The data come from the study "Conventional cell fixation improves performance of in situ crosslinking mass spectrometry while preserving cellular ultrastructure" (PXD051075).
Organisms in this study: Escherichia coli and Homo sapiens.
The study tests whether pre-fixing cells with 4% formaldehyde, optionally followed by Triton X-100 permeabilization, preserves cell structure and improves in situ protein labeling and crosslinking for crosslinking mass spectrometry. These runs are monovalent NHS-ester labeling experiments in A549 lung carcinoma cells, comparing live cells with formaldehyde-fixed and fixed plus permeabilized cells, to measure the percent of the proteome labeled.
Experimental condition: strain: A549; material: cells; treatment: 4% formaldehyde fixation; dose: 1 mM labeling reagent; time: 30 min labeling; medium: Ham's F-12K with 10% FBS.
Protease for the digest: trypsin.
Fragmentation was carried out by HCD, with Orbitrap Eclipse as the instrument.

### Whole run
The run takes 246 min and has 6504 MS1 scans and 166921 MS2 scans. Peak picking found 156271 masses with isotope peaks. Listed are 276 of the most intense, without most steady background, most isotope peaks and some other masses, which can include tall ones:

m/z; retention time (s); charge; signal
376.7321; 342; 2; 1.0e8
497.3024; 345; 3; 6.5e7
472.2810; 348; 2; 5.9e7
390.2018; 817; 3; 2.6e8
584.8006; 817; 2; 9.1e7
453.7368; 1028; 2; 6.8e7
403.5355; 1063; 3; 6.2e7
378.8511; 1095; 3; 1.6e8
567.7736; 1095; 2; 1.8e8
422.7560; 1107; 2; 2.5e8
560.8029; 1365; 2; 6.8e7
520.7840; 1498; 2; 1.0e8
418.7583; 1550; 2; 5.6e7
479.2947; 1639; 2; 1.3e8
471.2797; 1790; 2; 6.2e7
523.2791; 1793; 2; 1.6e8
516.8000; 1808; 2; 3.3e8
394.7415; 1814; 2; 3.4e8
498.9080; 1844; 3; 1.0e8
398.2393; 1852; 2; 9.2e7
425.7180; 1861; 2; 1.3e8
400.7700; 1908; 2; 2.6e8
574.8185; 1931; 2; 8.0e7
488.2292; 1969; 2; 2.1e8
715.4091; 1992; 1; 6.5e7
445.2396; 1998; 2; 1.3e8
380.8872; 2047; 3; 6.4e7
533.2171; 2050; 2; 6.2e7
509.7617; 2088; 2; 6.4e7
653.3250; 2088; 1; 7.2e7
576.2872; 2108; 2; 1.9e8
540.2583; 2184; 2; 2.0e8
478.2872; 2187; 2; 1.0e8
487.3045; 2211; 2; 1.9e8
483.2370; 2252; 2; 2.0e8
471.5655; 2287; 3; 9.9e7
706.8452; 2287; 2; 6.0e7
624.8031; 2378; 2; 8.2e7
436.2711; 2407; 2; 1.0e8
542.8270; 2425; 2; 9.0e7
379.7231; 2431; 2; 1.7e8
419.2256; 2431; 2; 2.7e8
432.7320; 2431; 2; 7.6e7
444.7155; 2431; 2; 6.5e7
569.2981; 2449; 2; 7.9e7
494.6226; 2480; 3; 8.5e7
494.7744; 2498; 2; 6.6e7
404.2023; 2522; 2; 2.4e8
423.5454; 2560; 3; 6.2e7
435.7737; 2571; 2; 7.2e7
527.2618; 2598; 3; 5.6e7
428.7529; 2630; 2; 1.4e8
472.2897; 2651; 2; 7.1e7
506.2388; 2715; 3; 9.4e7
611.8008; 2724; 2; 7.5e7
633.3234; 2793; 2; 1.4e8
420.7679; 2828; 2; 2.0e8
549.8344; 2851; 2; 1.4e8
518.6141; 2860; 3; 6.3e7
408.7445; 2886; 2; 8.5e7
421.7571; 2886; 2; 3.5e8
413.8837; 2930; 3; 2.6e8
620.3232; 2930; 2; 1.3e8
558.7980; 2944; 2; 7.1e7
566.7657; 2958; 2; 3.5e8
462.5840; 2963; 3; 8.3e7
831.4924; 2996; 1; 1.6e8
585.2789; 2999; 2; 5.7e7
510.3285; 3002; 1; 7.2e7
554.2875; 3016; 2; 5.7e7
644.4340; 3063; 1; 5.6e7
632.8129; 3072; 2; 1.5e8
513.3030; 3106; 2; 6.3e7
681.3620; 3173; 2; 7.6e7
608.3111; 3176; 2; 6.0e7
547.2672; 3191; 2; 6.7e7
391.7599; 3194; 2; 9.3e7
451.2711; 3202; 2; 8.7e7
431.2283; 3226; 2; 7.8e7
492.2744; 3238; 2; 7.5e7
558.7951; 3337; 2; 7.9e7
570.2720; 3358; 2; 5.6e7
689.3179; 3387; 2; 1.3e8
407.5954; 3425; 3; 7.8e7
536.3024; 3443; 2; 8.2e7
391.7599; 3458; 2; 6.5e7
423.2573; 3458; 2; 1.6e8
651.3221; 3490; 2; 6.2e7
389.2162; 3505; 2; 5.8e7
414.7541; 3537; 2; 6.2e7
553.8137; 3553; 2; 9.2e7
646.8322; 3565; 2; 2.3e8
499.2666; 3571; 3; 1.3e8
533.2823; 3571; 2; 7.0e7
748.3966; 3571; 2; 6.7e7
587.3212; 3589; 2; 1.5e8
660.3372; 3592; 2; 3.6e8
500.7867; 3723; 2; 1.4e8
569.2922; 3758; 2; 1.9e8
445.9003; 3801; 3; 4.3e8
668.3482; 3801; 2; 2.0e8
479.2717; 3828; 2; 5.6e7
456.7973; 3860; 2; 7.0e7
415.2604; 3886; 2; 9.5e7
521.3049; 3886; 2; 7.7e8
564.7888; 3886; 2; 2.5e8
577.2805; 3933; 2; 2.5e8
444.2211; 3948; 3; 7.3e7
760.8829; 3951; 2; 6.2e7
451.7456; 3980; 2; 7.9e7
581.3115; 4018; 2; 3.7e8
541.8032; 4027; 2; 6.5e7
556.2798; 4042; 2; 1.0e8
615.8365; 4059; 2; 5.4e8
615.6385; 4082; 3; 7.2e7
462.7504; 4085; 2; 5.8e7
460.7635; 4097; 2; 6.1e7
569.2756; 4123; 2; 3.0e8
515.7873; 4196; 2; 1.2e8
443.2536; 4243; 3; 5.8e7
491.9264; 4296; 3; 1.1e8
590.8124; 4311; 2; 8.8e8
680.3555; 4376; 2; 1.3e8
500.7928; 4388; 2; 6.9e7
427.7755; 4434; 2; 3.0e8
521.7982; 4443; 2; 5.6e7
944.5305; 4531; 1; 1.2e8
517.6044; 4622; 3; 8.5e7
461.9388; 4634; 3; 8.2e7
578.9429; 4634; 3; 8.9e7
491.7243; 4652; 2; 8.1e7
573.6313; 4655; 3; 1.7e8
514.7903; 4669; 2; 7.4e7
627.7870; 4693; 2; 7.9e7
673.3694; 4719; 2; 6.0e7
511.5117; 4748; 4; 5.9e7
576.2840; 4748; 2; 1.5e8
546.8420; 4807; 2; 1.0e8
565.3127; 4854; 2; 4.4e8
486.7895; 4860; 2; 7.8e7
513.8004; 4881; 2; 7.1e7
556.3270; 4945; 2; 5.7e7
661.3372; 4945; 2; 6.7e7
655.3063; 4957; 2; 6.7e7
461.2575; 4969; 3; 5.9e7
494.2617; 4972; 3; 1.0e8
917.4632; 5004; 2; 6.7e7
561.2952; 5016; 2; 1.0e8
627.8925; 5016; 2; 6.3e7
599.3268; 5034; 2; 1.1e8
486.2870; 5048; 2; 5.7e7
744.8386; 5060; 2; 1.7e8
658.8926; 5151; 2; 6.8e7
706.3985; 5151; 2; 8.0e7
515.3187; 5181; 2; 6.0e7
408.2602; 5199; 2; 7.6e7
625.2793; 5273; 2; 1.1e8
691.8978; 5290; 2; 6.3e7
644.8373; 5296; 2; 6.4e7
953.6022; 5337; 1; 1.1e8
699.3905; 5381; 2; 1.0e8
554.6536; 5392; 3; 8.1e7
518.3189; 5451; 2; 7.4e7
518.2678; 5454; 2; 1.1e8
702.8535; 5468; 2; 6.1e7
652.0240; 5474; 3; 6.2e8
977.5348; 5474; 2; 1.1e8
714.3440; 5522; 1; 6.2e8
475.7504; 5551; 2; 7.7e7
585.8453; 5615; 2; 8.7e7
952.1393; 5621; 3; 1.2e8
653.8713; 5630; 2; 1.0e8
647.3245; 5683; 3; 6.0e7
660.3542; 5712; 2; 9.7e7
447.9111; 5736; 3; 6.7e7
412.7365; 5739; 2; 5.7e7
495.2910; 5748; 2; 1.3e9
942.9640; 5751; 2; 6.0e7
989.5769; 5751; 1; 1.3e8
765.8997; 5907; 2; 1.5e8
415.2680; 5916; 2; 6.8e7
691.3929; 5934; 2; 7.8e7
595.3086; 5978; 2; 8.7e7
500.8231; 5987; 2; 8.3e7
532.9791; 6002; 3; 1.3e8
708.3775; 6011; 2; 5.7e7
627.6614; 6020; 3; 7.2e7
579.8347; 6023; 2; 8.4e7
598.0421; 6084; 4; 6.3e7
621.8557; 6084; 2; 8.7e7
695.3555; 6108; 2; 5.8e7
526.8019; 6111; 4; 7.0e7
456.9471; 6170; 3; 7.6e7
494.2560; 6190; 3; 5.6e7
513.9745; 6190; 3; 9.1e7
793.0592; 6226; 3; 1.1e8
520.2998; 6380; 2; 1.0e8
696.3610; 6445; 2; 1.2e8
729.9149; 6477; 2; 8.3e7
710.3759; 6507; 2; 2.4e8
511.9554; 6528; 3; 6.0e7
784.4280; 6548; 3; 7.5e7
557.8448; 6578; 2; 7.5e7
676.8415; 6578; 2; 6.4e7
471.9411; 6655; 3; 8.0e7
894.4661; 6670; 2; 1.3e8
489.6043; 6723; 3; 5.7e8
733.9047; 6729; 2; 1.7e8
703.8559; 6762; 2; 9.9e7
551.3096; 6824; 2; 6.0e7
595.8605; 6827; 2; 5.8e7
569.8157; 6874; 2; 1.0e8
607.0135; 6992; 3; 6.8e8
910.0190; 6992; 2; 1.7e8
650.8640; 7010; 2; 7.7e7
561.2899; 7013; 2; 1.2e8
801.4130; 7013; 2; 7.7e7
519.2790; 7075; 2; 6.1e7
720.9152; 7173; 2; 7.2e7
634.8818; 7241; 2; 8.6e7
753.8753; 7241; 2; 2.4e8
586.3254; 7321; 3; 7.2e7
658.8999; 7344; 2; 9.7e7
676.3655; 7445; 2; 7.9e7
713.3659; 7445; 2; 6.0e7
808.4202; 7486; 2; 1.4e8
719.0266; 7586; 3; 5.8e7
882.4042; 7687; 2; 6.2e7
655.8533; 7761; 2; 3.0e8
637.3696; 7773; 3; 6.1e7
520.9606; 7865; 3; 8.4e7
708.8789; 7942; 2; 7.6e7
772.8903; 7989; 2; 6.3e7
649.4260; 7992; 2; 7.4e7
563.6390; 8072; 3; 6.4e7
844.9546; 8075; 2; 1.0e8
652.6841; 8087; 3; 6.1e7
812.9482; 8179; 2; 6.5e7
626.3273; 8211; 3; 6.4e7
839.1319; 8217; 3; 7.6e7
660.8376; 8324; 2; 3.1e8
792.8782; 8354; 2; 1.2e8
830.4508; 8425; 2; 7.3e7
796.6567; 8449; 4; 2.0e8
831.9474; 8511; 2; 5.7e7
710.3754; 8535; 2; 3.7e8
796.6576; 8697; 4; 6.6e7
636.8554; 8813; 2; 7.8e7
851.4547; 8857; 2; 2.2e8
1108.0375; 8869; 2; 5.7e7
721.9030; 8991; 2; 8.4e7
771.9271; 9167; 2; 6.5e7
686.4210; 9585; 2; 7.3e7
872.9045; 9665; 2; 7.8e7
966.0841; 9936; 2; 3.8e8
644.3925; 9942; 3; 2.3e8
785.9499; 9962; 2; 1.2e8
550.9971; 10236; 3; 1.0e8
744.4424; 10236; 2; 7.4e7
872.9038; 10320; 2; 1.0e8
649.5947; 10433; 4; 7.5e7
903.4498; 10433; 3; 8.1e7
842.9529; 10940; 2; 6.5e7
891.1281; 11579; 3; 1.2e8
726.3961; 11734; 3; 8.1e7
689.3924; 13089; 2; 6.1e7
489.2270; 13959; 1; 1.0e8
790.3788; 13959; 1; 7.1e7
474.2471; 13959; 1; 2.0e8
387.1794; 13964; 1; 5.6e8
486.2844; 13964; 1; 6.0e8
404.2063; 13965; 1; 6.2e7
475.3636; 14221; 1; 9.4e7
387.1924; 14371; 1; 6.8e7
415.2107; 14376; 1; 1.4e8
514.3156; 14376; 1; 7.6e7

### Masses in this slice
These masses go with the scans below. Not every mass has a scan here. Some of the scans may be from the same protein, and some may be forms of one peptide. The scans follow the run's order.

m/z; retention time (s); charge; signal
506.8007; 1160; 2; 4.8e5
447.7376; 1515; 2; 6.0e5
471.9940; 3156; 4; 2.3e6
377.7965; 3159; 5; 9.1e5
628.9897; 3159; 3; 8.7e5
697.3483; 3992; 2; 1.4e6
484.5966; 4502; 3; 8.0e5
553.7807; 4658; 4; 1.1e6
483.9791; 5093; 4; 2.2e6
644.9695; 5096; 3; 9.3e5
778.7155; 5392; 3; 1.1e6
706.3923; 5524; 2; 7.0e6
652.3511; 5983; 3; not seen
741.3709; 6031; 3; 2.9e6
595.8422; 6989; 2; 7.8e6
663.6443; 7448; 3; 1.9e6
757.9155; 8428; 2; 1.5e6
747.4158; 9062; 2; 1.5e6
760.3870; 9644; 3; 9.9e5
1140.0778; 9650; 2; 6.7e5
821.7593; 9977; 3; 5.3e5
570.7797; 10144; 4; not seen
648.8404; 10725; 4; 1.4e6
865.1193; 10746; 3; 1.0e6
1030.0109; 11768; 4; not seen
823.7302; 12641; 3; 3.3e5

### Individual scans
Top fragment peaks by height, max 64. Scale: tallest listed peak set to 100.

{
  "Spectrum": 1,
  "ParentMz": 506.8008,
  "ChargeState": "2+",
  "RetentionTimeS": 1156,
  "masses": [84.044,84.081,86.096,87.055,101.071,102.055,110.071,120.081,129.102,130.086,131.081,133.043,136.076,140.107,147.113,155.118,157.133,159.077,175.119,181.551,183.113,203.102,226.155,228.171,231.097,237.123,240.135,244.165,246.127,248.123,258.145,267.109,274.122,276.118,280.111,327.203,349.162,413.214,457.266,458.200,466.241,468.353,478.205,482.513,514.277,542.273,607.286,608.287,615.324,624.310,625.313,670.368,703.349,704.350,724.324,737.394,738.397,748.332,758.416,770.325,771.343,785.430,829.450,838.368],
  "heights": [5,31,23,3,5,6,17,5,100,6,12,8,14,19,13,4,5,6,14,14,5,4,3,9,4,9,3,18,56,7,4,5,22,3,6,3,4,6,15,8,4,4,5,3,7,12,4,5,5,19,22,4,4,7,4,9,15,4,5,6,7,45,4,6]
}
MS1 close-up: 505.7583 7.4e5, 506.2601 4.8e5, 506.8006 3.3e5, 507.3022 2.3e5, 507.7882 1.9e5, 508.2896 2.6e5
Ions assigned: 147.11 [y1+], 244.17 [y2+], 615.32 [y5+], 785.43 [y7+], 457.27 [y8++], 228.17 [b2+], 129.10 [y1-H2O+], 130.09 [y1-NH3+], 226.16 [y2-H2O+], 240.14 [internal GLS-H2O], 258.15 [internal GLS], 84.08 [immonium K-NH3], 86.10 [immonium L/I], 110.07 [immonium H], 120.08 [immonium F]
Putative peptide: VKGLSFHPK
Match confidence: 99%
Source protein: Coatomer subunit alpha (COPA, P53621)

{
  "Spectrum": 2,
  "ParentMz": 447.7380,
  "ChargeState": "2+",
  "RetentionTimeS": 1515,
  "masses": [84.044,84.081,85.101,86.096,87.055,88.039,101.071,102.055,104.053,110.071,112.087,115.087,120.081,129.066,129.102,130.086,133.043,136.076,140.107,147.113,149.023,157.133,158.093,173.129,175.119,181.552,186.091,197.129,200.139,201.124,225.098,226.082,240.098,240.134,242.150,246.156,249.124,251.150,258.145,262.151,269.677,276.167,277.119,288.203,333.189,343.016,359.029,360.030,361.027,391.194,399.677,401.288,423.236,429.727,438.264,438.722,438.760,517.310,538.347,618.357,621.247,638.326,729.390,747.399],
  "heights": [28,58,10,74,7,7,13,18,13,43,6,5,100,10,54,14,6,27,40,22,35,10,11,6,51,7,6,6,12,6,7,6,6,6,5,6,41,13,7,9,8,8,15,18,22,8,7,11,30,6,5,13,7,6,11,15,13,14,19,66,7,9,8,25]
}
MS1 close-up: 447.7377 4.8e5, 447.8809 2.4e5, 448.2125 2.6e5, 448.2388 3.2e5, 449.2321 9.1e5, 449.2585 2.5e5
Ions assigned: 175.12 [y1+], 246.16 [y2+], 333.19 [y3+], 517.31 [y4+], 618.36 [y5+], 747.40 [y6+], 277.12 [b2+], 158.09 [y1-NH3+], 729.39 [y6-H2O+], 249.12 [a2+], 84.04 [immonium E-H2O], 102.06 [immonium E], 112.09 [immonium R-NH3], 120.08 [immonium F]
Putative peptide: FETK[Propionyl]SAR
Match confidence: 90%
Source protein: Coatomer subunit alpha (COPA, P53621)

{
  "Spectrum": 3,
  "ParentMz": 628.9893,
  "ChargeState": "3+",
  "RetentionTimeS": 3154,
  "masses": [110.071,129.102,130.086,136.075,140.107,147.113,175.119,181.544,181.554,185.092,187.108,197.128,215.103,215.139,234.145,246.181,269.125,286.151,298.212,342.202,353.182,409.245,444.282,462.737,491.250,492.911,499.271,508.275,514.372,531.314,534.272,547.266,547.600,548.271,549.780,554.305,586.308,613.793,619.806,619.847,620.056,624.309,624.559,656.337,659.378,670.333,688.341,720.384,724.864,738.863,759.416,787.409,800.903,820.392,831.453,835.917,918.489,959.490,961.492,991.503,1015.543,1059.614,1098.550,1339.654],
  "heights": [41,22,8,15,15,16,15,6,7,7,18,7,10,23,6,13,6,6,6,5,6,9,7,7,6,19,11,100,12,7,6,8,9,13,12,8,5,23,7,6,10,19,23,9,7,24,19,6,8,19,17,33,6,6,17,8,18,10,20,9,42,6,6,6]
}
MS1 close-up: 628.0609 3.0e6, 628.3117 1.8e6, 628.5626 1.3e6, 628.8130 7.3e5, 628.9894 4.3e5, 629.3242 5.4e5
Ions assigned: 147.11 [y1+], 246.18 [y2+], 409.25 [y3+], 961.49 [y8+], 1098.55 [y9+], 549.78 [y9++], 286.15 [b2+], 688.34 [b6+], 787.41 [b7+], 462.74 [b8++], 491.25 [b9++], 548.27 [b10++], 613.79 [b11++], 1339.65 [b12+], 670.33 [b12++], 738.86 [b13++], 820.39 [b14++], 129.10 [y1-H2O+], 130.09 [y1-NH3+], 269.13 [b2-NH3+], 759.42 [a7+], 110.07 [immonium H], 136.08 [immonium Y]
Putative peptide: ERPAYAVHGNMLHYVK
Match confidence: 99%
Source protein: Coatomer subunit alpha (COPA, P53621)
Apparently also in the isolation window: EIPSATQSPISK [z=2] - 234.15 [y2+], 444.28 [y4+], 531.31 [y5+], 831.45 [y8+], 918.49 [y9+], 1015.54 [y10+]

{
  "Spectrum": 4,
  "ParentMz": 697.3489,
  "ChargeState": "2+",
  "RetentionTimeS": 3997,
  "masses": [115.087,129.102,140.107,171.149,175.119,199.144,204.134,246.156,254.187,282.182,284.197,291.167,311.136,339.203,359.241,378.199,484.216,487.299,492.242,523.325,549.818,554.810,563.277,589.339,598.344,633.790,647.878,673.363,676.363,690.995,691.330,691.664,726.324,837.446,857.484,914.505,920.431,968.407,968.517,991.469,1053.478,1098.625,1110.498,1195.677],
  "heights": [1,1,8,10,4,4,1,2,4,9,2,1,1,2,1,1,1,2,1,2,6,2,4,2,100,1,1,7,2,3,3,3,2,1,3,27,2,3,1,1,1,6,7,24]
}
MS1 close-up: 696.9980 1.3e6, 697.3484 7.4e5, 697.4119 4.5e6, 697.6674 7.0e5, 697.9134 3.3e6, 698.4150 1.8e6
Ions assigned: 175.12 [y1+], 726.32 [y5+], 1053.48 [y8+], 1110.50 [y9+], 284.20 [b2+], 991.47 [b8+]
Putative peptide: VK[Propionyl]GNNVYC[Carbamidomethyl]LDR
Match confidence: 35%
Source protein: Coatomer subunit alpha (COPA, P53621), if the peptide is right

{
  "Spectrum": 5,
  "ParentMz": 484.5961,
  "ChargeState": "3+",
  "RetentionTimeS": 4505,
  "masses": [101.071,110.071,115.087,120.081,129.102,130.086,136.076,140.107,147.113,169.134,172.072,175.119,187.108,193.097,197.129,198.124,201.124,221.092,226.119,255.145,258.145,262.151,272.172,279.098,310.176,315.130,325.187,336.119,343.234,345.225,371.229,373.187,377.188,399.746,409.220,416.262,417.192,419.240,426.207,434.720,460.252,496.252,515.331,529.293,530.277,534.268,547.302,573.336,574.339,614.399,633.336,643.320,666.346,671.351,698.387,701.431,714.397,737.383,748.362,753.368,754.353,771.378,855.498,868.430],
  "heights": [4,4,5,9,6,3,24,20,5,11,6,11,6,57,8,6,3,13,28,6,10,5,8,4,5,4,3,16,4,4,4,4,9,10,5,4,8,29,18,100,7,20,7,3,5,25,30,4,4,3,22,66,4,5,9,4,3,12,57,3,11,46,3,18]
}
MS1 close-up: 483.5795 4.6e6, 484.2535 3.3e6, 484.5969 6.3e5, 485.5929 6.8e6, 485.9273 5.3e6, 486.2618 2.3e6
Ions assigned: 147.11 [y1+], 310.18 [y2+], 666.35 [y5+], 737.38 [y6+], 417.19 [b3+], 530.28 [b4+], 714.40 [b5+], 129.10 [y1-H2O+], 130.09 [y1-NH3+], 101.07 [immonium Q], 136.08 [immonium Y]
Putative peptide: RMELK[Propionyl]ADQLYK as its M+1 isotope
Match confidence: 40%
Source protein: Pyruvate dehydrogenase E1 component subunit alpha, somatic form, mitochondrial (PDHA1, P08559) (or a close relative), if the peptide is right

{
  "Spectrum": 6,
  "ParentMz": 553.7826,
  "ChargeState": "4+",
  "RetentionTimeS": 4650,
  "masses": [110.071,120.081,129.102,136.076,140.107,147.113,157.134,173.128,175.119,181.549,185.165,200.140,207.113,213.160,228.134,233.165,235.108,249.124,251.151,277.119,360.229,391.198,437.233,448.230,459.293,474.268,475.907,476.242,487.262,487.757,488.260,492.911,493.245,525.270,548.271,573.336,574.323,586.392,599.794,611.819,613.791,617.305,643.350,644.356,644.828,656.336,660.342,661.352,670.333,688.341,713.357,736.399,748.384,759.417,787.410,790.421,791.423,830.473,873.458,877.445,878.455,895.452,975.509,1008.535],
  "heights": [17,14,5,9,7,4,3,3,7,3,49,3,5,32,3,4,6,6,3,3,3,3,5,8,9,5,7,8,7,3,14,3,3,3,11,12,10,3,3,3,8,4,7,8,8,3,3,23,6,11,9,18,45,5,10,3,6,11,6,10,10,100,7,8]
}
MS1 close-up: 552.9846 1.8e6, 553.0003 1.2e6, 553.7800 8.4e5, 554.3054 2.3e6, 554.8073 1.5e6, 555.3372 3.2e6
Relative to scan 3, this peptide measures about 327.16 Da heavier. Recurring here: scan 3's b6+, b7+, b10++, b11++ and b12++. Moved by the same mass, divided by the ion's charge: scan 3's y1+ to 474.27 (y3+ here), y2+ to 573.34 (y4+ here), y3+ to 736.40 (y5+ here), y9++ to 713.36 (y11++ here).
Ions assigned: 175.12 [y1+], 474.27 [y3+], 573.34 [y4+], 736.40 [y5+], 873.46 [y6+], 437.23 [y6++], 644.83 [y10++], 713.36 [y11++], 475.91 [y11+++], 617.31 [b5+], 688.34 [b6+], 787.41 [b7+], 548.27 [b10++], 613.79 [b11++], 670.33 [b12++], 492.91 [b13+++], 660.34 [a6+], 759.42 [a7+], 488.26 [internal RPAY], 110.07 [immonium H], 136.08 [immonium Y], 476.24 [y11+++ 13C], 493.25 [b13+++ 13C]
Putative peptide: ERPAYAVHGNMLHYVK[Propionyl]DR
Match confidence: 90%
Source protein: Coatomer subunit alpha (COPA, P53621)

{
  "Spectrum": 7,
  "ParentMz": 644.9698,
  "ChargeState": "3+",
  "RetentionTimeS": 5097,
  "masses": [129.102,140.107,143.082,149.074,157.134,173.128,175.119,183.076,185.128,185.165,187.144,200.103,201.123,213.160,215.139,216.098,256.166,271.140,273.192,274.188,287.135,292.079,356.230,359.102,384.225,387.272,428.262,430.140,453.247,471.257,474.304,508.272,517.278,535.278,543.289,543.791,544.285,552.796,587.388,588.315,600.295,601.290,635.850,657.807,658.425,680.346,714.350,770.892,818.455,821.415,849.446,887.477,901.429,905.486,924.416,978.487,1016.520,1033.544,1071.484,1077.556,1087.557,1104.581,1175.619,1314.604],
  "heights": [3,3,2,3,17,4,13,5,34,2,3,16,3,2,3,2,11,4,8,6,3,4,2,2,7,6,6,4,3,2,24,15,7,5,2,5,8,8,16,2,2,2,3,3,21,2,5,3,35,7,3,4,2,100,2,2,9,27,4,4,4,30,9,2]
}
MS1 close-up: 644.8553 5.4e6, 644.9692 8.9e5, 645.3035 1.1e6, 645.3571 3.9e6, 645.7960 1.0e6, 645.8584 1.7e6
Ions assigned: 175.12 [y1+], 274.19 [y2+], 428.26 [y4+], 543.29 [y5+], 680.35 [y6+], 924.42 [y8+], 1071.48 [y9+], 600.30 [y10++], 1314.60 [y11+], 657.81 [y11++], 714.35 [y12++], 770.89 [y13++], 821.42 [y14++], 901.43 [y15++], 292.08 [b2+], 601.29 [b5-H2O+]
Putative peptide: MC[Carbamidomethyl]TLIDKFDEHDGPVR
Match confidence: 90%
Source protein: Coatomer subunit alpha (COPA, P53621)
Apparently also in the isolation window: LAAQSC[Carbamidomethyl]ALSLVR [z=2] - 185.13 [b2+], 256.17 [b3+], 384.23 [b4+], 387.27 [y3+], 471.26 [b5+], 474.30 [y4+], 587.39 [y5+], 658.43 [y6+], 818.46 [y7+], 905.49 [y8+], 1033.54 [y9+], 1104.58 [y10+], 1175.62 [y11+]

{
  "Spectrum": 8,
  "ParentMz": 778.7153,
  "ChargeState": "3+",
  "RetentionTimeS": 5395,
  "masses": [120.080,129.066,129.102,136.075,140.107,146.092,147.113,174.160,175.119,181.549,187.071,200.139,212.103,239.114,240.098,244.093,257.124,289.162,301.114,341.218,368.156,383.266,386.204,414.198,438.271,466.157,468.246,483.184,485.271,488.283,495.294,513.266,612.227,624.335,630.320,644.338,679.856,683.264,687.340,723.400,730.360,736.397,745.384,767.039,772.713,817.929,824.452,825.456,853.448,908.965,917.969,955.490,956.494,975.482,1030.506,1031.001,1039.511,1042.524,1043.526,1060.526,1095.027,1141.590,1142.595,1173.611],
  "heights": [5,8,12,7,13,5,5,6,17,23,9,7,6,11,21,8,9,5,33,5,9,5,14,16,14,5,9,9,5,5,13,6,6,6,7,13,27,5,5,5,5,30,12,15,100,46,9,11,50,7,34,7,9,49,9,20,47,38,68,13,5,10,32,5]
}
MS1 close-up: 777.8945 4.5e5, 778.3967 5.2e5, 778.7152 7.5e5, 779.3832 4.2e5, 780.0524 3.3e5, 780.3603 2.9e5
Ions assigned: 175.12 [y1+], 488.28 [y3+], 745.38 [y5+], 644.34 [y10++], 679.86 [y11++], 736.40 [y12++], 817.93 [y13++], 853.45 [y14++], 917.97 [y15++], 975.48 [y16++], 1039.51 [y17++], 257.12 [b2+], 908.97 [y15-H2O++], 1030.51 [y17-H2O++], 1031.00 [y17-NH3++], 1095.03 [y18-NH3++], 239.11 [b2-H2O+], 240.10 [b2-NH3+], 368.16 [b3-NH3+], 483.18 [b4-NH3+], 612.23 [b5-NH3+], 683.26 [b6-NH3+], 772.71 [precursor-H2O+++], 187.07 [internal AD], 244.09 [internal QD], 136.08 [immonium Y]
Putative peptide: QQQDEAYLASLRADQEK[Propionyl]ER
Match confidence: 85%
Source protein: FAS-associated factor 2 (FAF2, Q96CS3)

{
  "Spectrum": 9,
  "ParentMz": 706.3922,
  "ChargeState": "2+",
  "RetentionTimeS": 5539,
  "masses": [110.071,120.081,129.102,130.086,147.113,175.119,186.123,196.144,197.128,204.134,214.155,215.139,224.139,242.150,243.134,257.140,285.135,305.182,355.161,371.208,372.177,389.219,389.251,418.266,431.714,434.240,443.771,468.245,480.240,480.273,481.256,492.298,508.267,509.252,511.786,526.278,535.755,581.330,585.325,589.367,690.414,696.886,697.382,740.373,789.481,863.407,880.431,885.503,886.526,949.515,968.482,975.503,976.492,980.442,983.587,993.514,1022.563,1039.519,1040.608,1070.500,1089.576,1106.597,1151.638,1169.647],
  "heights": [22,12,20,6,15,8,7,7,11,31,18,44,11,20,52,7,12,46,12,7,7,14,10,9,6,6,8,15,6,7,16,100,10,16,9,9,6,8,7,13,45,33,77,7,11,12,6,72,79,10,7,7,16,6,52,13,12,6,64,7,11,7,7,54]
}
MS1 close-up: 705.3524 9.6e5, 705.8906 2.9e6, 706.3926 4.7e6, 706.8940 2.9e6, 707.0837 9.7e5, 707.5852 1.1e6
Ions assigned: 175.12 [y1+], 389.25 [y3+], 589.37 [y5+], 690.41 [y6+], 789.48 [y7+], 886.53 [y8+], 443.77 [y8++], 983.59 [y9+], 492.30 [y9++], 1040.61 [y10+], 1169.65 [y11+], 585.33 [y11++], 243.13 [b2+], 372.18 [b3+], 1151.64 [y11-H2O+], 215.14 [a2+], 697.38 [precursor-H2O++], 197.13 [internal PV]
Putative peptide: LEEGPPVTTVLTR
Match confidence: 99%
Source protein: Pyruvate dehydrogenase E1 component subunit alpha, somatic form, mitochondrial (PDHA1, P08559) (or a close relative)
Apparently also in the isolation window: QLFHPEQLITGK [z=2] - 147.11 [y1+], 204.13 [y2+], 242.15 [b2+], 305.18 [y3+], 389.22 [b3+], 418.27 [y4+], 526.28 [b4+], 880.43 [b7+], 885.50 [y8+], 993.51 [b8+], 1022.56 [y9+], 1106.60 [b9+]

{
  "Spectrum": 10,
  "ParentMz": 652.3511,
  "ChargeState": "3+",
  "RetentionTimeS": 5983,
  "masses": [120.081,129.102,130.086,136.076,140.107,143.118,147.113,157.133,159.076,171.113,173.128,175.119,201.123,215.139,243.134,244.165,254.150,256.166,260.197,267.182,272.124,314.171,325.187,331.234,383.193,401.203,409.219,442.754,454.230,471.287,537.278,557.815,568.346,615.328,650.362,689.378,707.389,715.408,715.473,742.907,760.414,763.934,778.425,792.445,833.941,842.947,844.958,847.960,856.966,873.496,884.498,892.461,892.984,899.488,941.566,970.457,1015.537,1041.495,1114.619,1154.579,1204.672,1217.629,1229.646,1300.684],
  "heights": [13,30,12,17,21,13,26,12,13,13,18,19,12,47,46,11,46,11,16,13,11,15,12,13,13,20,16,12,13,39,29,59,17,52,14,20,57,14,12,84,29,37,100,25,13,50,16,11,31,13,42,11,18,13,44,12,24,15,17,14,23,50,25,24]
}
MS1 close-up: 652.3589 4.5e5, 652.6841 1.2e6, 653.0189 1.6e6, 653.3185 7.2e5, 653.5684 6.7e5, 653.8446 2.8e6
Ions assigned: no ion series assigned
Putative peptide: no peptide assigned

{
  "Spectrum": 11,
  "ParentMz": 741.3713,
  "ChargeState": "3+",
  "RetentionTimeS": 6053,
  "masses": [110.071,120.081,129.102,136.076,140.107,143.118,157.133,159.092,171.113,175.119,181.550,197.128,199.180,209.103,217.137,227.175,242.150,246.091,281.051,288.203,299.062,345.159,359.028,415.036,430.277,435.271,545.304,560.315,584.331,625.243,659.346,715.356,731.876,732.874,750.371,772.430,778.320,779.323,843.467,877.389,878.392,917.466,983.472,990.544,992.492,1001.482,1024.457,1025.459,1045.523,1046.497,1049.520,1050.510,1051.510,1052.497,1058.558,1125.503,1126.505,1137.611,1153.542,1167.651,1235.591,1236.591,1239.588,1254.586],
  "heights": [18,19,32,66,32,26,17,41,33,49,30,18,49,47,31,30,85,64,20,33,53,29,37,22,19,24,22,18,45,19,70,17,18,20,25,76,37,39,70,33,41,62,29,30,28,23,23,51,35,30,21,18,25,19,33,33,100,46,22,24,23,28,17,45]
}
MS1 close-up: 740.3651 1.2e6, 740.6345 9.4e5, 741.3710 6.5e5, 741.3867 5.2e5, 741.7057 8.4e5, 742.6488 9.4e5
Ions assigned: 175.12 [y1+], 430.28 [y3+], 545.30 [y4+], 659.35 [y5+], 772.43 [y6+], 843.47 [y7+], 1058.56 [y9+], 209.10 [b2+], 715.36 [b6+], 1001.48 [b9+], 983.47 [b9-H2O+], 110.07 [immonium H], 120.08 [immonium F], 136.08 [immonium Y]
Putative peptide: AHPVFYQGTYSQALNDAK[Propionyl]R
Match confidence: 90%
Source protein: FAS-associated factor 2 (FAF2, Q96CS3)

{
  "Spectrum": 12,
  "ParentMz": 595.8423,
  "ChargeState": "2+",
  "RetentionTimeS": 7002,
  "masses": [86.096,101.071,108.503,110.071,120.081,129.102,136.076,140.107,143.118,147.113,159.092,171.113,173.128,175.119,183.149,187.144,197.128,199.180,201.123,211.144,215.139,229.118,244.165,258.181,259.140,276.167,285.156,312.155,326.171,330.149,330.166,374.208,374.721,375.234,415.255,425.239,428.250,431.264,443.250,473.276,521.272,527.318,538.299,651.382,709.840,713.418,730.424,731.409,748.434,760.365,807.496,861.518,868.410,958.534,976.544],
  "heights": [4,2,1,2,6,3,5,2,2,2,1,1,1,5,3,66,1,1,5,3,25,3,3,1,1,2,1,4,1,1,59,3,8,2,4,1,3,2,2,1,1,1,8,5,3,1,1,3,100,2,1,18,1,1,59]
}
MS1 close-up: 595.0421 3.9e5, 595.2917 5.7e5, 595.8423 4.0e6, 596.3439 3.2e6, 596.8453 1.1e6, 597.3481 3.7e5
Ions assigned: 175.12 [y1+], 276.17 [y2+], 375.23 [y3+], 538.30 [y4+], 651.38 [y5+], 748.43 [y6+], 374.72 [y6++], 861.52 [y7+], 431.26 [y7++], 976.54 [y8+], 215.14 [b2+], 330.17 [b3+], 443.25 [b4+], 259.14 [y2-NH3+], 521.27 [y4-NH3+], 730.42 [y6-H2O+], 731.41 [y6-NH3+], 958.53 [y8-H2O+], 197.13 [b2-H2O+], 312.16 [b3-H2O+], 425.24 [b4-H2O+], 187.14 [a2+], 415.26 [a4+], 173.13 [internal VT-CO], 183.15 [internal LP-CO], 201.12 [internal VT], 211.14 [internal LP], 229.12 [internal LD], 326.17 [internal DLP], 374.21 [internal PIY], 473.28 [internal PIYV], 86.10 [immonium L/I], 136.08 [immonium Y]
Putative peptide: TLDLPIYVTR
Match confidence: 99%
Source protein: Coatomer subunit alpha (COPA, P53621)

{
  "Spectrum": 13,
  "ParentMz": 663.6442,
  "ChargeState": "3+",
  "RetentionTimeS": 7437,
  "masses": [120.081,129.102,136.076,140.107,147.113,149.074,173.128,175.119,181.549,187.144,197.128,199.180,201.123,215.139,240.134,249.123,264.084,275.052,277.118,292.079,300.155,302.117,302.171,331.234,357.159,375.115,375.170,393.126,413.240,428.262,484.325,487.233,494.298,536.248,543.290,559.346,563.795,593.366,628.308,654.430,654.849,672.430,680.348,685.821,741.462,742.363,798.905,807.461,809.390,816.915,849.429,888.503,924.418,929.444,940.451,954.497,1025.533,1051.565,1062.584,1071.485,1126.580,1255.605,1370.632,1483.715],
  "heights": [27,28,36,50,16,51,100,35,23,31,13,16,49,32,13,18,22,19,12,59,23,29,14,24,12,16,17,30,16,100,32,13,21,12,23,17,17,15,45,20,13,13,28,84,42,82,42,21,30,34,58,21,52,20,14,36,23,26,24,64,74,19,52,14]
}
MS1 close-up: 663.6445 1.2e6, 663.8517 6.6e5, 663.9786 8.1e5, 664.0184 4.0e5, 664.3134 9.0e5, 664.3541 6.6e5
Compared with scan 7, the neutral mass is about 56.02 Da heavier. Shared peaks include scan 7's b2+, y1+, y4+, y5+, y6+, y8+ and y9+. Shifted by that mass, divided by the ion's charge: that scan's y10++ to 628.31, y11+ to 1370.63, y11++ to 685.82, y12++ to 742.36, y13++ to 798.91.
Ions assigned: 175.12 [y1+], 428.26 [y4+], 543.29 [y5+], 680.35 [y6+], 809.39 [y7+], 924.42 [y8+], 1071.49 [y9+], 536.25 [y9++], 1255.61 [y10+], 628.31 [y10++], 1370.63 [y11+], 685.82 [y11++], 1483.72 [y12+], 742.36 [y12++], 798.91 [y13++], 849.43 [y14++], 929.44 [y15++], 292.08 [b2+], 393.13 [b3+], 375.12 [b3-H2O+], 264.08 [a2+], 187.14 [internal TL-CO], 197.13 [internal PV], 215.14 [internal TL], 300.16 [internal DK[Propionyl]], 357.16 [internal C[Carbamidomethyl]TL-H2O], 375.17 [internal C[Carbamidomethyl]TL], 413.24 [internal IDK[Propionyl]], 120.08 [immonium F]
Putative peptide: MC[Carbamidomethyl]TLIDK[Propionyl]FDEHDGPVR
Match confidence: 90%
Source protein: Coatomer subunit alpha (COPA, P53621)

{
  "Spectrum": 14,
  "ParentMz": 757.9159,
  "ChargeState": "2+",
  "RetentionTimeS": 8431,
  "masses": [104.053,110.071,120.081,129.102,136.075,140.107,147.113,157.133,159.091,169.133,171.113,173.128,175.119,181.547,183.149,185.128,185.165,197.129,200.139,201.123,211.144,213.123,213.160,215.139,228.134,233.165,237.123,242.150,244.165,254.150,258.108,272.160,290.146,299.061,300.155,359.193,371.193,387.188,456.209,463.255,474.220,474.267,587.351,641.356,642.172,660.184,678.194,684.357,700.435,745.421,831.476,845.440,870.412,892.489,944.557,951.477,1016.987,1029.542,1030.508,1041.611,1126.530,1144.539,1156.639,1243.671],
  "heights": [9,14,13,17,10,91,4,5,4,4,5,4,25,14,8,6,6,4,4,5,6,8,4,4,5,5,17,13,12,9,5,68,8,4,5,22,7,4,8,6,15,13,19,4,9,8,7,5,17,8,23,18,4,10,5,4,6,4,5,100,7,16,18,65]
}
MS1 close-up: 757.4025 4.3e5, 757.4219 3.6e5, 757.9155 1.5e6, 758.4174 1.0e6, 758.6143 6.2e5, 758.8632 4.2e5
Ions assigned: 175.12 [y1+], 290.15 [y2+], 474.27 [y3+], 587.35 [y4+], 700.44 [y5+], 831.48 [y6+], 944.56 [y7+], 1041.61 [y8+], 1156.64 [y9+], 1243.67 [y10+], 272.16 [b2+], 359.19 [b3+], 474.22 [b4+], 684.36 [b6+], 254.15 [b2-H2O+], 456.21 [b4-H2O+], 244.17 [a2+], 183.15 [internal PI-CO], 211.14 [internal PI], 300.16 [internal K[Propionyl]D], 387.19 [internal K[Propionyl]SD], 104.05 [immonium M]
Putative peptide: SK[Propionyl]SDPIMLLK[Propionyl]DR
Match confidence: 90%
Source protein: Pyruvate dehydrogenase E1 component subunit alpha, somatic form, mitochondrial (PDHA1, P08559)

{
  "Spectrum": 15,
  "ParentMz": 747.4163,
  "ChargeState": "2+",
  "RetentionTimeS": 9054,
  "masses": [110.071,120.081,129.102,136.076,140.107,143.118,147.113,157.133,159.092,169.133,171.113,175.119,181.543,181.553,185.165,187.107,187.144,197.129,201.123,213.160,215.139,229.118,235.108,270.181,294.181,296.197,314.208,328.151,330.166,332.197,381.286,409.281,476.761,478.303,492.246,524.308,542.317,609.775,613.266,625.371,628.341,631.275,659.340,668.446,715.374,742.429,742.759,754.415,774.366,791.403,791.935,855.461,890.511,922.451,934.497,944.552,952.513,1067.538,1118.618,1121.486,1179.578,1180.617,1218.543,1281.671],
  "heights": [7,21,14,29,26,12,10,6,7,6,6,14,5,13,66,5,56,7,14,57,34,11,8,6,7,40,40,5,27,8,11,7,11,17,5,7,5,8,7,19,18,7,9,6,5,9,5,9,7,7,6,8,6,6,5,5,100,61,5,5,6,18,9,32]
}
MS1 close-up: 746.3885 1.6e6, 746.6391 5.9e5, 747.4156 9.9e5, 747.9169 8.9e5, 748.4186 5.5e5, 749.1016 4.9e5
Ions assigned: 147.11 [y1+], 294.18 [y2+], 478.30 [y3+], 625.37 [y4+], 754.42 [y5+], 855.46 [y6+], 952.51 [y7+], 476.76 [y7++], 1067.54 [y8+], 1180.62 [y9+], 1281.67 [y10+], 213.16 [b2+], 314.21 [b3+], 542.32 [b5+], 129.10 [y1-H2O+], 934.50 [y7-H2O+], 296.20 [b3-H2O+], 409.28 [b4-H2O+], 524.31 [b5-H2O+], 185.17 [a2+], 187.14 [internal LT-CO], 197.13 [internal LT-H2O], 201.12 [internal ID-CO], 215.14 [internal LT], 229.12 [internal ID], 328.15 [internal PTE], 330.17 [internal TID], 332.20 [internal FK[Propionyl]], 659.34 [internal PTEFK[Propionyl]], 120.08 [immonium F]
Putative peptide: VLTIDPTEFK[Propionyl]FK
Match confidence: 90%
Source protein: Coatomer subunit alpha (COPA, P53621)

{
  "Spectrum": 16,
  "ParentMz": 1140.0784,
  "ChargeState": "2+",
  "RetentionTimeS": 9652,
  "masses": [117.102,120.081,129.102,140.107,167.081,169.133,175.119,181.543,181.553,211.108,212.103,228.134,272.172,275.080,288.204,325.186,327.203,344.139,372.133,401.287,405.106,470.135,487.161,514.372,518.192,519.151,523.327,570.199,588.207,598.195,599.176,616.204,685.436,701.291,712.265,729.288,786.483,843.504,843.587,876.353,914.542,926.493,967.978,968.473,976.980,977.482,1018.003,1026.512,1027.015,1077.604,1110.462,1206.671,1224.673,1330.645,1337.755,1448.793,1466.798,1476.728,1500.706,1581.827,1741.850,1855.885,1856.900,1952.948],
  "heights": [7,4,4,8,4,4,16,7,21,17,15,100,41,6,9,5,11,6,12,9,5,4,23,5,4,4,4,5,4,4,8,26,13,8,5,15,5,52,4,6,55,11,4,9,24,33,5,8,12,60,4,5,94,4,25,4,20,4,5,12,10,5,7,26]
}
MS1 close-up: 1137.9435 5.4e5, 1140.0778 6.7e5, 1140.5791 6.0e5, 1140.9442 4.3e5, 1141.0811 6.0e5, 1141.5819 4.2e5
Ions assigned: 175.12 [y1+], 288.20 [y2+], 401.29 [y3+], 514.37 [y4+], 685.44 [y6+], 786.48 [y7+], 843.50 [y8+], 914.54 [y9+], 1077.60 [y10+], 1224.67 [y11+], 1337.76 [y12+], 1466.80 [y13+], 1581.83 [y14+], 1741.85 [y15+], 1855.89 [y16+], 1952.95 [y17+], 976.98 [y17++], 1026.51 [y18++], 228.13 [b2+], 327.20 [b3+], 1206.67 [y11-H2O+], 1448.79 [y13-H2O+], 967.98 [y17-H2O++], 968.47 [y17-NH3++], 1018.00 [y18-NH3++], 211.11 [b2-NH3+], 212.10 [internal PN], 275.08 [internal NC[Carbamidomethyl]], 325.19 [internal QVP], 372.13 [internal PNC[Carbamidomethyl]], 405.11 [internal C[Carbamidomethyl]DE], 487.16 [internal PNC[Carbamidomethyl]D], 518.19 [internal C[Carbamidomethyl]DEI], 519.15 [internal NC[Carbamidomethyl]DE], 616.20 [internal PNC[Carbamidomethyl]DE], 729.29 [internal PNC[Carbamidomethyl]DEI], 120.08 [immonium F], 977.48 [y17++ 13C], 1027.02 [y18++ 13C], 1856.90 [y16+ 13C]
Putative peptide: VQVPNC[Carbamidomethyl]DEIFYAGTGNLLLR
Match confidence: 99%
Source protein: Coatomer subunit alpha (COPA, P53621)

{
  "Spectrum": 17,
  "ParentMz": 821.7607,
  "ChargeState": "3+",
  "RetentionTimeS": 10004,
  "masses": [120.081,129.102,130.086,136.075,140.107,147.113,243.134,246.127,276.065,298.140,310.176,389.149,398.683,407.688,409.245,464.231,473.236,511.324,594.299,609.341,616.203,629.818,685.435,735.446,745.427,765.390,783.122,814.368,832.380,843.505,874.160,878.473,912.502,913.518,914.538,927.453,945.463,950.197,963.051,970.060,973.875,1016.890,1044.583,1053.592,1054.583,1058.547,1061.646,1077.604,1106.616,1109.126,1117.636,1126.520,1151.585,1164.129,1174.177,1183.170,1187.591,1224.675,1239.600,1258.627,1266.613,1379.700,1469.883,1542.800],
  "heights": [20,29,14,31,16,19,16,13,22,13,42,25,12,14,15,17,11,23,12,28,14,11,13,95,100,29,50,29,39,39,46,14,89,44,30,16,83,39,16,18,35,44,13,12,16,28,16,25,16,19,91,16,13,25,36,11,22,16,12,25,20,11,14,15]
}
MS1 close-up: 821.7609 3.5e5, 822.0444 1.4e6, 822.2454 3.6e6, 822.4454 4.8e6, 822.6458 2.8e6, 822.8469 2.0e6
Ions assigned: 685.44 [y6+], 843.51 [y8+], 914.54 [y9+], 1077.60 [y10+], 1224.68 [y11+], 511.32 [b4+], 1126.52 [b9+], 1239.60 [b10+], 120.08 [immonium F], 136.08 [immonium Y]
Putative peptide: K[Propionyl]VQVPNC[Carbamidomethyl]DEIFYAGTGNLLLR
Match confidence: 30%
Source protein: Coatomer subunit alpha (COPA, P53621), if the peptide is right

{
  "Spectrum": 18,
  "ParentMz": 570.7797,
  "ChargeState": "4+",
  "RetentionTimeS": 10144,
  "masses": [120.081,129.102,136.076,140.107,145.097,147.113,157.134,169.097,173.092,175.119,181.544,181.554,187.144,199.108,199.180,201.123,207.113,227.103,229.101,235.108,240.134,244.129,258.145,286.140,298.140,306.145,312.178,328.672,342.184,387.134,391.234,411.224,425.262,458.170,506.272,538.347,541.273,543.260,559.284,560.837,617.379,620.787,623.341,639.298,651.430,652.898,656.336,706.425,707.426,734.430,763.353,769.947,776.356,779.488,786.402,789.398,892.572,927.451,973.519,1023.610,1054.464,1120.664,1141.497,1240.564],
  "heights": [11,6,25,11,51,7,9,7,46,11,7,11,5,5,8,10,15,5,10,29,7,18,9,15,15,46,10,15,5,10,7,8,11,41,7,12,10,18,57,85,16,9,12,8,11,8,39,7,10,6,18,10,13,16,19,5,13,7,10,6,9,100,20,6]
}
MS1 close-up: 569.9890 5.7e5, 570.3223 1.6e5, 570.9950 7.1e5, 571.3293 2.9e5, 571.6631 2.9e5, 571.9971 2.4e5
Ions assigned: 147.11 [y1+], 639.30 [y5+], 776.36 [y6+], 1054.46 [y8+], 1141.50 [y9+], 1240.56 [y10+], 620.79 [y10++], 763.35 [y13++], 559.28 [b5+], 656.34 [b6+], 328.67 [b6++], 927.45 [b9+], 129.10 [y1-H2O+], 258.15 [y2-H2O+], 541.27 [b5-H2O+], 286.14 [internal GDI], 120.08 [immonium F]
Putative peptide: SRVTDPVGDIVSFMHSFEEK
Match confidence: 99%
Source protein: FAS-associated factor 2 (FAF2, Q96CS3)
Apparently also in the isolation window: TAAYAIPMLQLLLHR [z=3] - 173.09 [b2+], 175.12 [y1+], 244.13 [b3+], 312.18 [y2+], 425.26 [y3+], 538.35 [y4+], 651.43 [y5+], 779.49 [y6+], 892.57 [y7+], 1023.61 [y8+], 1120.66 [y9+]

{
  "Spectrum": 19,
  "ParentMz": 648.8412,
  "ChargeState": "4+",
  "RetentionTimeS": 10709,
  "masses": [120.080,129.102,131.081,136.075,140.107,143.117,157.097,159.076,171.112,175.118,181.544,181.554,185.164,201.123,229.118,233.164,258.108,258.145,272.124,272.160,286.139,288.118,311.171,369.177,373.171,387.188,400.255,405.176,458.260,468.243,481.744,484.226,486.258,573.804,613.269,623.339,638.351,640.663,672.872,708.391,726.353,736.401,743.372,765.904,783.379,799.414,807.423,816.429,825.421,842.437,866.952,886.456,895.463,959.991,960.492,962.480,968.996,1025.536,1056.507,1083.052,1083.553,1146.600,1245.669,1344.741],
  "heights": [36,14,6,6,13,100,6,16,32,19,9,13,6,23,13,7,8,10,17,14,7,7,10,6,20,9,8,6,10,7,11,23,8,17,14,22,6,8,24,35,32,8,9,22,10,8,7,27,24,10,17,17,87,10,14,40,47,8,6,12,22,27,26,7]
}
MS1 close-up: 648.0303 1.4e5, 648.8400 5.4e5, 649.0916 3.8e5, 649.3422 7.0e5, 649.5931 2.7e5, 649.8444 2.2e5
Ions assigned: 175.12 [y1+], 484.23 [y4+], 613.27 [y5+], 726.35 [y6+], 825.42 [y7+], 962.48 [y8+], 481.74 [y8++], 1146.60 [y9+], 573.80 [y9++], 1245.67 [y10+], 623.34 [y10++], 1344.74 [y11+], 672.87 [y11++], 708.39 [y12++], 765.90 [y13++], 816.43 [y14++], 866.95 [y15++], 895.46 [y16++], 969.00 [y17++], 1025.54 [y18++], 1083.05 [y19++], 171.11 [b2+], 272.16 [b3+], 886.46 [y16-H2O++], 959.99 [y17-H2O++], 960.49 [y17-NH3++], 311.17 [b4-H2O+], 638.35 [b7-H2O+], 842.44 [b9-H2O+], 143.12 [a2+], 129.10 [internal GV-CO], 131.08 [internal TG-CO], 157.10 [internal GV], 159.08 [internal TG], 201.12 [internal DL-CO], 229.12 [internal DL], 258.15 [internal TGV], 272.12 [internal GVD], 286.14 [internal DAV], 288.12 [internal TDA], 373.17 [internal TGVD], 387.19 [internal TDAV], 120.08 [immonium F], 1083.55 [y19++ 13C]
Putative peptide: GITGVDLFGTTDAVVK[Propionyl]HVLEGHDR
Match confidence: 90%
Source protein: Coatomer subunit alpha (COPA, P53621)

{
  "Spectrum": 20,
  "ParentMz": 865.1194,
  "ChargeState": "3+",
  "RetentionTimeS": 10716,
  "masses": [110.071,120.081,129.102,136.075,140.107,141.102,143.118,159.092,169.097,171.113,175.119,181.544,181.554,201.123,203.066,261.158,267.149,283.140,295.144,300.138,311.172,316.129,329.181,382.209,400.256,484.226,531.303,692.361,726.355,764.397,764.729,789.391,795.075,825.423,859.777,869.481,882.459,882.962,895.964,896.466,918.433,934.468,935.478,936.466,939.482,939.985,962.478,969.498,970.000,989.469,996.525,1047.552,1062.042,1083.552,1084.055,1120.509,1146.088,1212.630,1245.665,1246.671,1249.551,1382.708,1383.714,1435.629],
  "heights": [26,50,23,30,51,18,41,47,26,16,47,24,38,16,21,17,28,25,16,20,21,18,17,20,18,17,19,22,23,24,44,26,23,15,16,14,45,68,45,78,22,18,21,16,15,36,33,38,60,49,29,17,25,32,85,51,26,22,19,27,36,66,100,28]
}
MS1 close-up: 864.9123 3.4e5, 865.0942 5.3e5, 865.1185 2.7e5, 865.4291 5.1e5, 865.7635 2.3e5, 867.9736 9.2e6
Relative to scan 19, the neutral mass is about 1.00 Da heavier. Recurring here: that scan's b2+, y1+, y4+, y6+, y7+ and y8+. Moved by the same mass, divided by the ion's charge: scan 19's y10+ to 1246.67, y16++ to 895.96, y17++ to 969.50, y19++ to 1083.55.
Ions assigned: 175.12 [y1+], 484.23 [y4+], 726.36 [y6+], 825.42 [y7+], 962.48 [y8+], 1246.67 [y10+], 895.96 [y16++], 969.50 [y17++], 1083.55 [y19++], 171.11 [b2+], 329.18 [b4+], 311.17 [b4-H2O+], 143.12 [a2+], 110.07 [immonium H], 120.08 [immonium F], 896.47 [y16++ 13C], 970.00 [y17++ 13C]
Putative peptide: GITGVDLFGTTDAVVK[Carbamidomethyl]HVLEGHDR
Match confidence: 70%
Source protein: Coatomer subunit alpha (COPA, P53621), if the peptide is right

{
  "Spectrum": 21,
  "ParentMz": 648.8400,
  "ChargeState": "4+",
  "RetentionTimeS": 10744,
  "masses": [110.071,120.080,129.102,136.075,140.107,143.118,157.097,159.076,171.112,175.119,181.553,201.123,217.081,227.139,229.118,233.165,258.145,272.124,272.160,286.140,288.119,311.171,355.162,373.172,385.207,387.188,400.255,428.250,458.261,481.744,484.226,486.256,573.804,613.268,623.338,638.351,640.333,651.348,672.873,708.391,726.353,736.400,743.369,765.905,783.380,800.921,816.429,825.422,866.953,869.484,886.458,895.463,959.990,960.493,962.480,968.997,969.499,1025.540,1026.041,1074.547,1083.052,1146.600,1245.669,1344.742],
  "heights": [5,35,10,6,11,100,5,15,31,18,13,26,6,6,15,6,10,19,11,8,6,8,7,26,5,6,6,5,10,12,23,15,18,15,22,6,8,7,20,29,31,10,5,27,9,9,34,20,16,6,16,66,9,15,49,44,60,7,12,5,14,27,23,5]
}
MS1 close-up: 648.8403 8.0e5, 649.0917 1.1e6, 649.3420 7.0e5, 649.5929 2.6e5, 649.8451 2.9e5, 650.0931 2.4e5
The same precursor as scan 19. The peaks in common include that scan's y12++, y13++, y14++, y15++, y16++, y17++, y18++ and y19++.
Ions assigned: 175.12 [y1+], 484.23 [y4+], 613.27 [y5+], 726.35 [y6+], 825.42 [y7+], 962.48 [y8+], 481.74 [y8++], 1146.60 [y9+], 573.80 [y9++], 1245.67 [y10+], 623.34 [y10++], 1344.74 [y11+], 672.87 [y11++], 708.39 [y12++], 765.91 [y13++], 816.43 [y14++], 866.95 [y15++], 895.46 [y16++], 969.00 [y17++], 1025.54 [y18++], 1083.05 [y19++], 171.11 [b2+], 272.16 [b3+], 428.25 [b5+], 886.46 [y16-H2O++], 959.99 [y17-H2O++], 960.49 [y17-NH3++], 1074.55 [y19-NH3++], 311.17 [b4-H2O+], 638.35 [b7-H2O+], 143.12 [a2+], 400.26 [a5+], 129.10 [internal GV-CO], 157.10 [internal GV], 159.08 [internal TG], 201.12 [internal DL-CO], 217.08 [internal TD], 229.12 [internal DL], 258.15 [internal TGV], 272.12 [internal GVD], 286.14 [internal DAV], 288.12 [internal TDA], 373.17 [internal TGVD], 385.21 [internal GVDL], 387.19 [internal TDAV], 110.07 [immonium H], 120.08 [immonium F], 969.50 [y17++ 13C], 1026.04 [y18++ 13C]
Putative peptide: GITGVDLFGTTDAVVK[Propionyl]HVLEGHDR
Match confidence: 90%
Source protein: Coatomer subunit alpha (COPA, P53621)

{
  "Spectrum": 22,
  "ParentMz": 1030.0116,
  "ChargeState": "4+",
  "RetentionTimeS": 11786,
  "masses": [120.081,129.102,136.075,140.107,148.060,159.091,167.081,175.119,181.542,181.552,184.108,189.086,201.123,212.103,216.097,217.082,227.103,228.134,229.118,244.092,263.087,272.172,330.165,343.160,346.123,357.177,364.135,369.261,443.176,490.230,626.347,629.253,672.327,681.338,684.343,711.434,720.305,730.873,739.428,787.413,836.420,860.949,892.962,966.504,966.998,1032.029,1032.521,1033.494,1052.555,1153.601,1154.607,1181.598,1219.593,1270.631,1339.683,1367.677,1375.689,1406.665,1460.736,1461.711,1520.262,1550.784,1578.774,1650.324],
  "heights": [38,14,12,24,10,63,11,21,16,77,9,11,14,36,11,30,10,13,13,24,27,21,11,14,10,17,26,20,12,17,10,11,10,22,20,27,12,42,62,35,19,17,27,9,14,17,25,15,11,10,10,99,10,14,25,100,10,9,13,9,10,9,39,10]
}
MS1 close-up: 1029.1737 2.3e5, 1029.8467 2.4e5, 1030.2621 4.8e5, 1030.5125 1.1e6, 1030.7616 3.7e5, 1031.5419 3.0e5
Ions assigned: 148.06 [y1+], 263.09 [y2+], 364.14 [y3+], 720.31 [y6+], 1375.69 [y25++], 369.26 [b3+], 626.35 [b5+], 739.43 [b6+], 1052.56 [b9+], 1181.60 [b10+], 1367.68 [b11+], 684.34 [b11++], 1578.77 [b13+], 346.12 [y3-H2O+], 120.08 [b2-NH3++], 1461.71 [b26-NH3++], 711.43 [a6+], 1153.60 [a10+], 1339.68 [a11+], 1550.78 [a13+], 184.11 [internal PN-CO], 189.09 [internal SE-CO], 201.12 [internal LS], 212.10 [internal PN], 216.10 [internal QD-CO], 217.08 [internal SE], 228.13 [internal VQ], 229.12 [internal EV], 244.09 [internal QD], 330.17 [internal TEV], 343.16 [internal VQD], 357.18 [internal QDL], 443.18 [internal PSEE], 490.23 [internal FVQD], 629.25 [internal PSEEW], 159.09 [immonium W], 1154.61 [a10+ 13C]
Putative peptide: RVLPC[Carbamidomethyl]IPSEEWPNPPTLQEAGLSHTEVLFVQDLTDE
Match confidence: 90%
Source protein: FAS-associated factor 2 (FAF2, Q96CS3)

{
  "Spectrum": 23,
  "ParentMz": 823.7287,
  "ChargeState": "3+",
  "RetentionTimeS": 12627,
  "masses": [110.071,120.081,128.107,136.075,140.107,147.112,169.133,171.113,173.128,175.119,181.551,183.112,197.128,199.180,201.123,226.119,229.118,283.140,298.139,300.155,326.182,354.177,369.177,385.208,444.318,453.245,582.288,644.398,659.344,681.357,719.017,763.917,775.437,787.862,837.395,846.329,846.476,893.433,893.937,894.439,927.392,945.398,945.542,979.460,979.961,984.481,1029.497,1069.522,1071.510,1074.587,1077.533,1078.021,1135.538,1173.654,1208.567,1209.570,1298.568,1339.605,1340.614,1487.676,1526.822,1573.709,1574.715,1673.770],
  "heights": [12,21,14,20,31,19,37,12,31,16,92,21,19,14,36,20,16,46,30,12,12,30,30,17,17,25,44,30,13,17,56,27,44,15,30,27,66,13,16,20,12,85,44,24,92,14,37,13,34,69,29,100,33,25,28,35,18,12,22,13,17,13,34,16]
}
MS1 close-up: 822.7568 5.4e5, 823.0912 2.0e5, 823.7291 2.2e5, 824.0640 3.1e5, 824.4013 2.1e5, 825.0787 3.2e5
Ions assigned: 175.12 [y1+], 984.48 [y7+], 1071.51 [y8+], 1208.57 [y9+], 1339.61 [y10+], 1573.71 [y12+], 893.43 [y14++], 979.46 [y16++], 201.12 [b2+], 183.11 [b2-H2O+], 298.14 [b3-H2O+], 173.13 [a2+], 369.18 [internal DPVG], 385.21 [internal VGDI], 110.07 [immonium H], 120.08 [immonium F], 136.08 [immonium Y], 893.94 [y14++ 13C], 894.44 [y14++ 13C2], 1209.57 [y9+ 13C]
Putative peptide: VTDPVGDIVSFMHSFEEK[Propionyl]YGR
Match confidence: 80%
Source protein: FAS-associated factor 2 (FAF2, Q96CS3), if the peptide is right

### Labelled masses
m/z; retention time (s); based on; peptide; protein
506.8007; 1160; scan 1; VKGLSFHPK; COPA
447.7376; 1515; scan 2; FETK[Propionyl]SAR; COPA
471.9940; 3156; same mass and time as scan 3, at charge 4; ERPAYAVHGNMLHYVK; COPA
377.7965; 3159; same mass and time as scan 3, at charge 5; ERPAYAVHGNMLHYVK; COPA
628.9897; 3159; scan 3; ERPAYAVHGNMLHYVK; COPA
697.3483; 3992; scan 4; VK[Propionyl]GNNVYC[Carbamidomethyl]LDR (only a guess); COPA, if the peptide is right
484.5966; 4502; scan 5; RMELK[Propionyl]ADQLYK as its M+1 isotope (only a guess); PDHA1 (or a close relative), if the peptide is right
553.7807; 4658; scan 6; ERPAYAVHGNMLHYVK[Propionyl]DR; COPA
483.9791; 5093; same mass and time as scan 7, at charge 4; MC[Carbamidomethyl]TLIDKFDEHDGPVR; COPA
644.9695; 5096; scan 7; MC[Carbamidomethyl]TLIDKFDEHDGPVR; COPA
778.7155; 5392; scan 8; QQQDEAYLASLRADQEK[Propionyl]ER; FAF2
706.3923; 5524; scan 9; LEEGPPVTTVLTR; PDHA1 (or a close relative)
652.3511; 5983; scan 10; unlabelled; -
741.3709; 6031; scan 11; AHPVFYQGTYSQALNDAK[Propionyl]R; FAF2
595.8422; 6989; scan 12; TLDLPIYVTR; COPA
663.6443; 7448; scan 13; MC[Carbamidomethyl]TLIDK[Propionyl]FDEHDGPVR; COPA
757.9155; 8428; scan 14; SK[Propionyl]SDPIMLLK[Propionyl]DR; PDHA1
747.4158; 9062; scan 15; VLTIDPTEFK[Propionyl]FK; COPA
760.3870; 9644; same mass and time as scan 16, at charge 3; VQVPNC[Carbamidomethyl]DEIFYAGTGNLLLR; COPA
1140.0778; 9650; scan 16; VQVPNC[Carbamidomethyl]DEIFYAGTGNLLLR; COPA
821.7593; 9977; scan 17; K[Propionyl]VQVPNC[Carbamidomethyl]DEIFYAGTGNLLLR (only a guess); COPA, if the peptide is right
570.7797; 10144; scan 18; SRVTDPVGDIVSFMHSFEEK; FAF2
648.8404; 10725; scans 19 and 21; GITGVDLFGTTDAVVK[Propionyl]HVLEGHDR; COPA
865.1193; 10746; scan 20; GITGVDLFGTTDAVVK[Carbamidomethyl]HVLEGHDR (uncertain); COPA, if the peptide is right
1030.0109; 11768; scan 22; RVLPC[Carbamidomethyl]IPSEEWPNPPTLQEAGLSHTEVLFVQDLTDE; FAF2
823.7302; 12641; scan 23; VTDPVGDIVSFMHSFEEK[Propionyl]YGR (uncertain); FAF2, if the peptide is right

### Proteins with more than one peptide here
- Scans 1, 2, 3, 6, 7, 12, 13, 15, 16, 19 and 21: 9 peptides of Coatomer subunit alpha (COPA, P53621). These scans cover residues 5-20, 40-55, 183-206, 322-339, 448-467, 563-572 and 589-600 of its 1224 residues. Scans 4, 17 and 20 may belong here too.
- Scans 8, 11, 18 and 22: 4 peptides of FAS-associated factor 2 (FAF2, Q96CS3). These scans cover residues 127-146, 150-168, 291-309 and 410-445 of its 445 residues. Scan 23 may belong here too.
- Scans 9 and 14: 2 peptides of Pyruvate dehydrogenase E1 component subunit alpha, somatic form, mitochondrial (PDHA1, P08559). These scans cover residues 46-58 and 312-323 of its 390 residues. 1 of the peptides could also come from a close relative. Scan 5 may belong here too.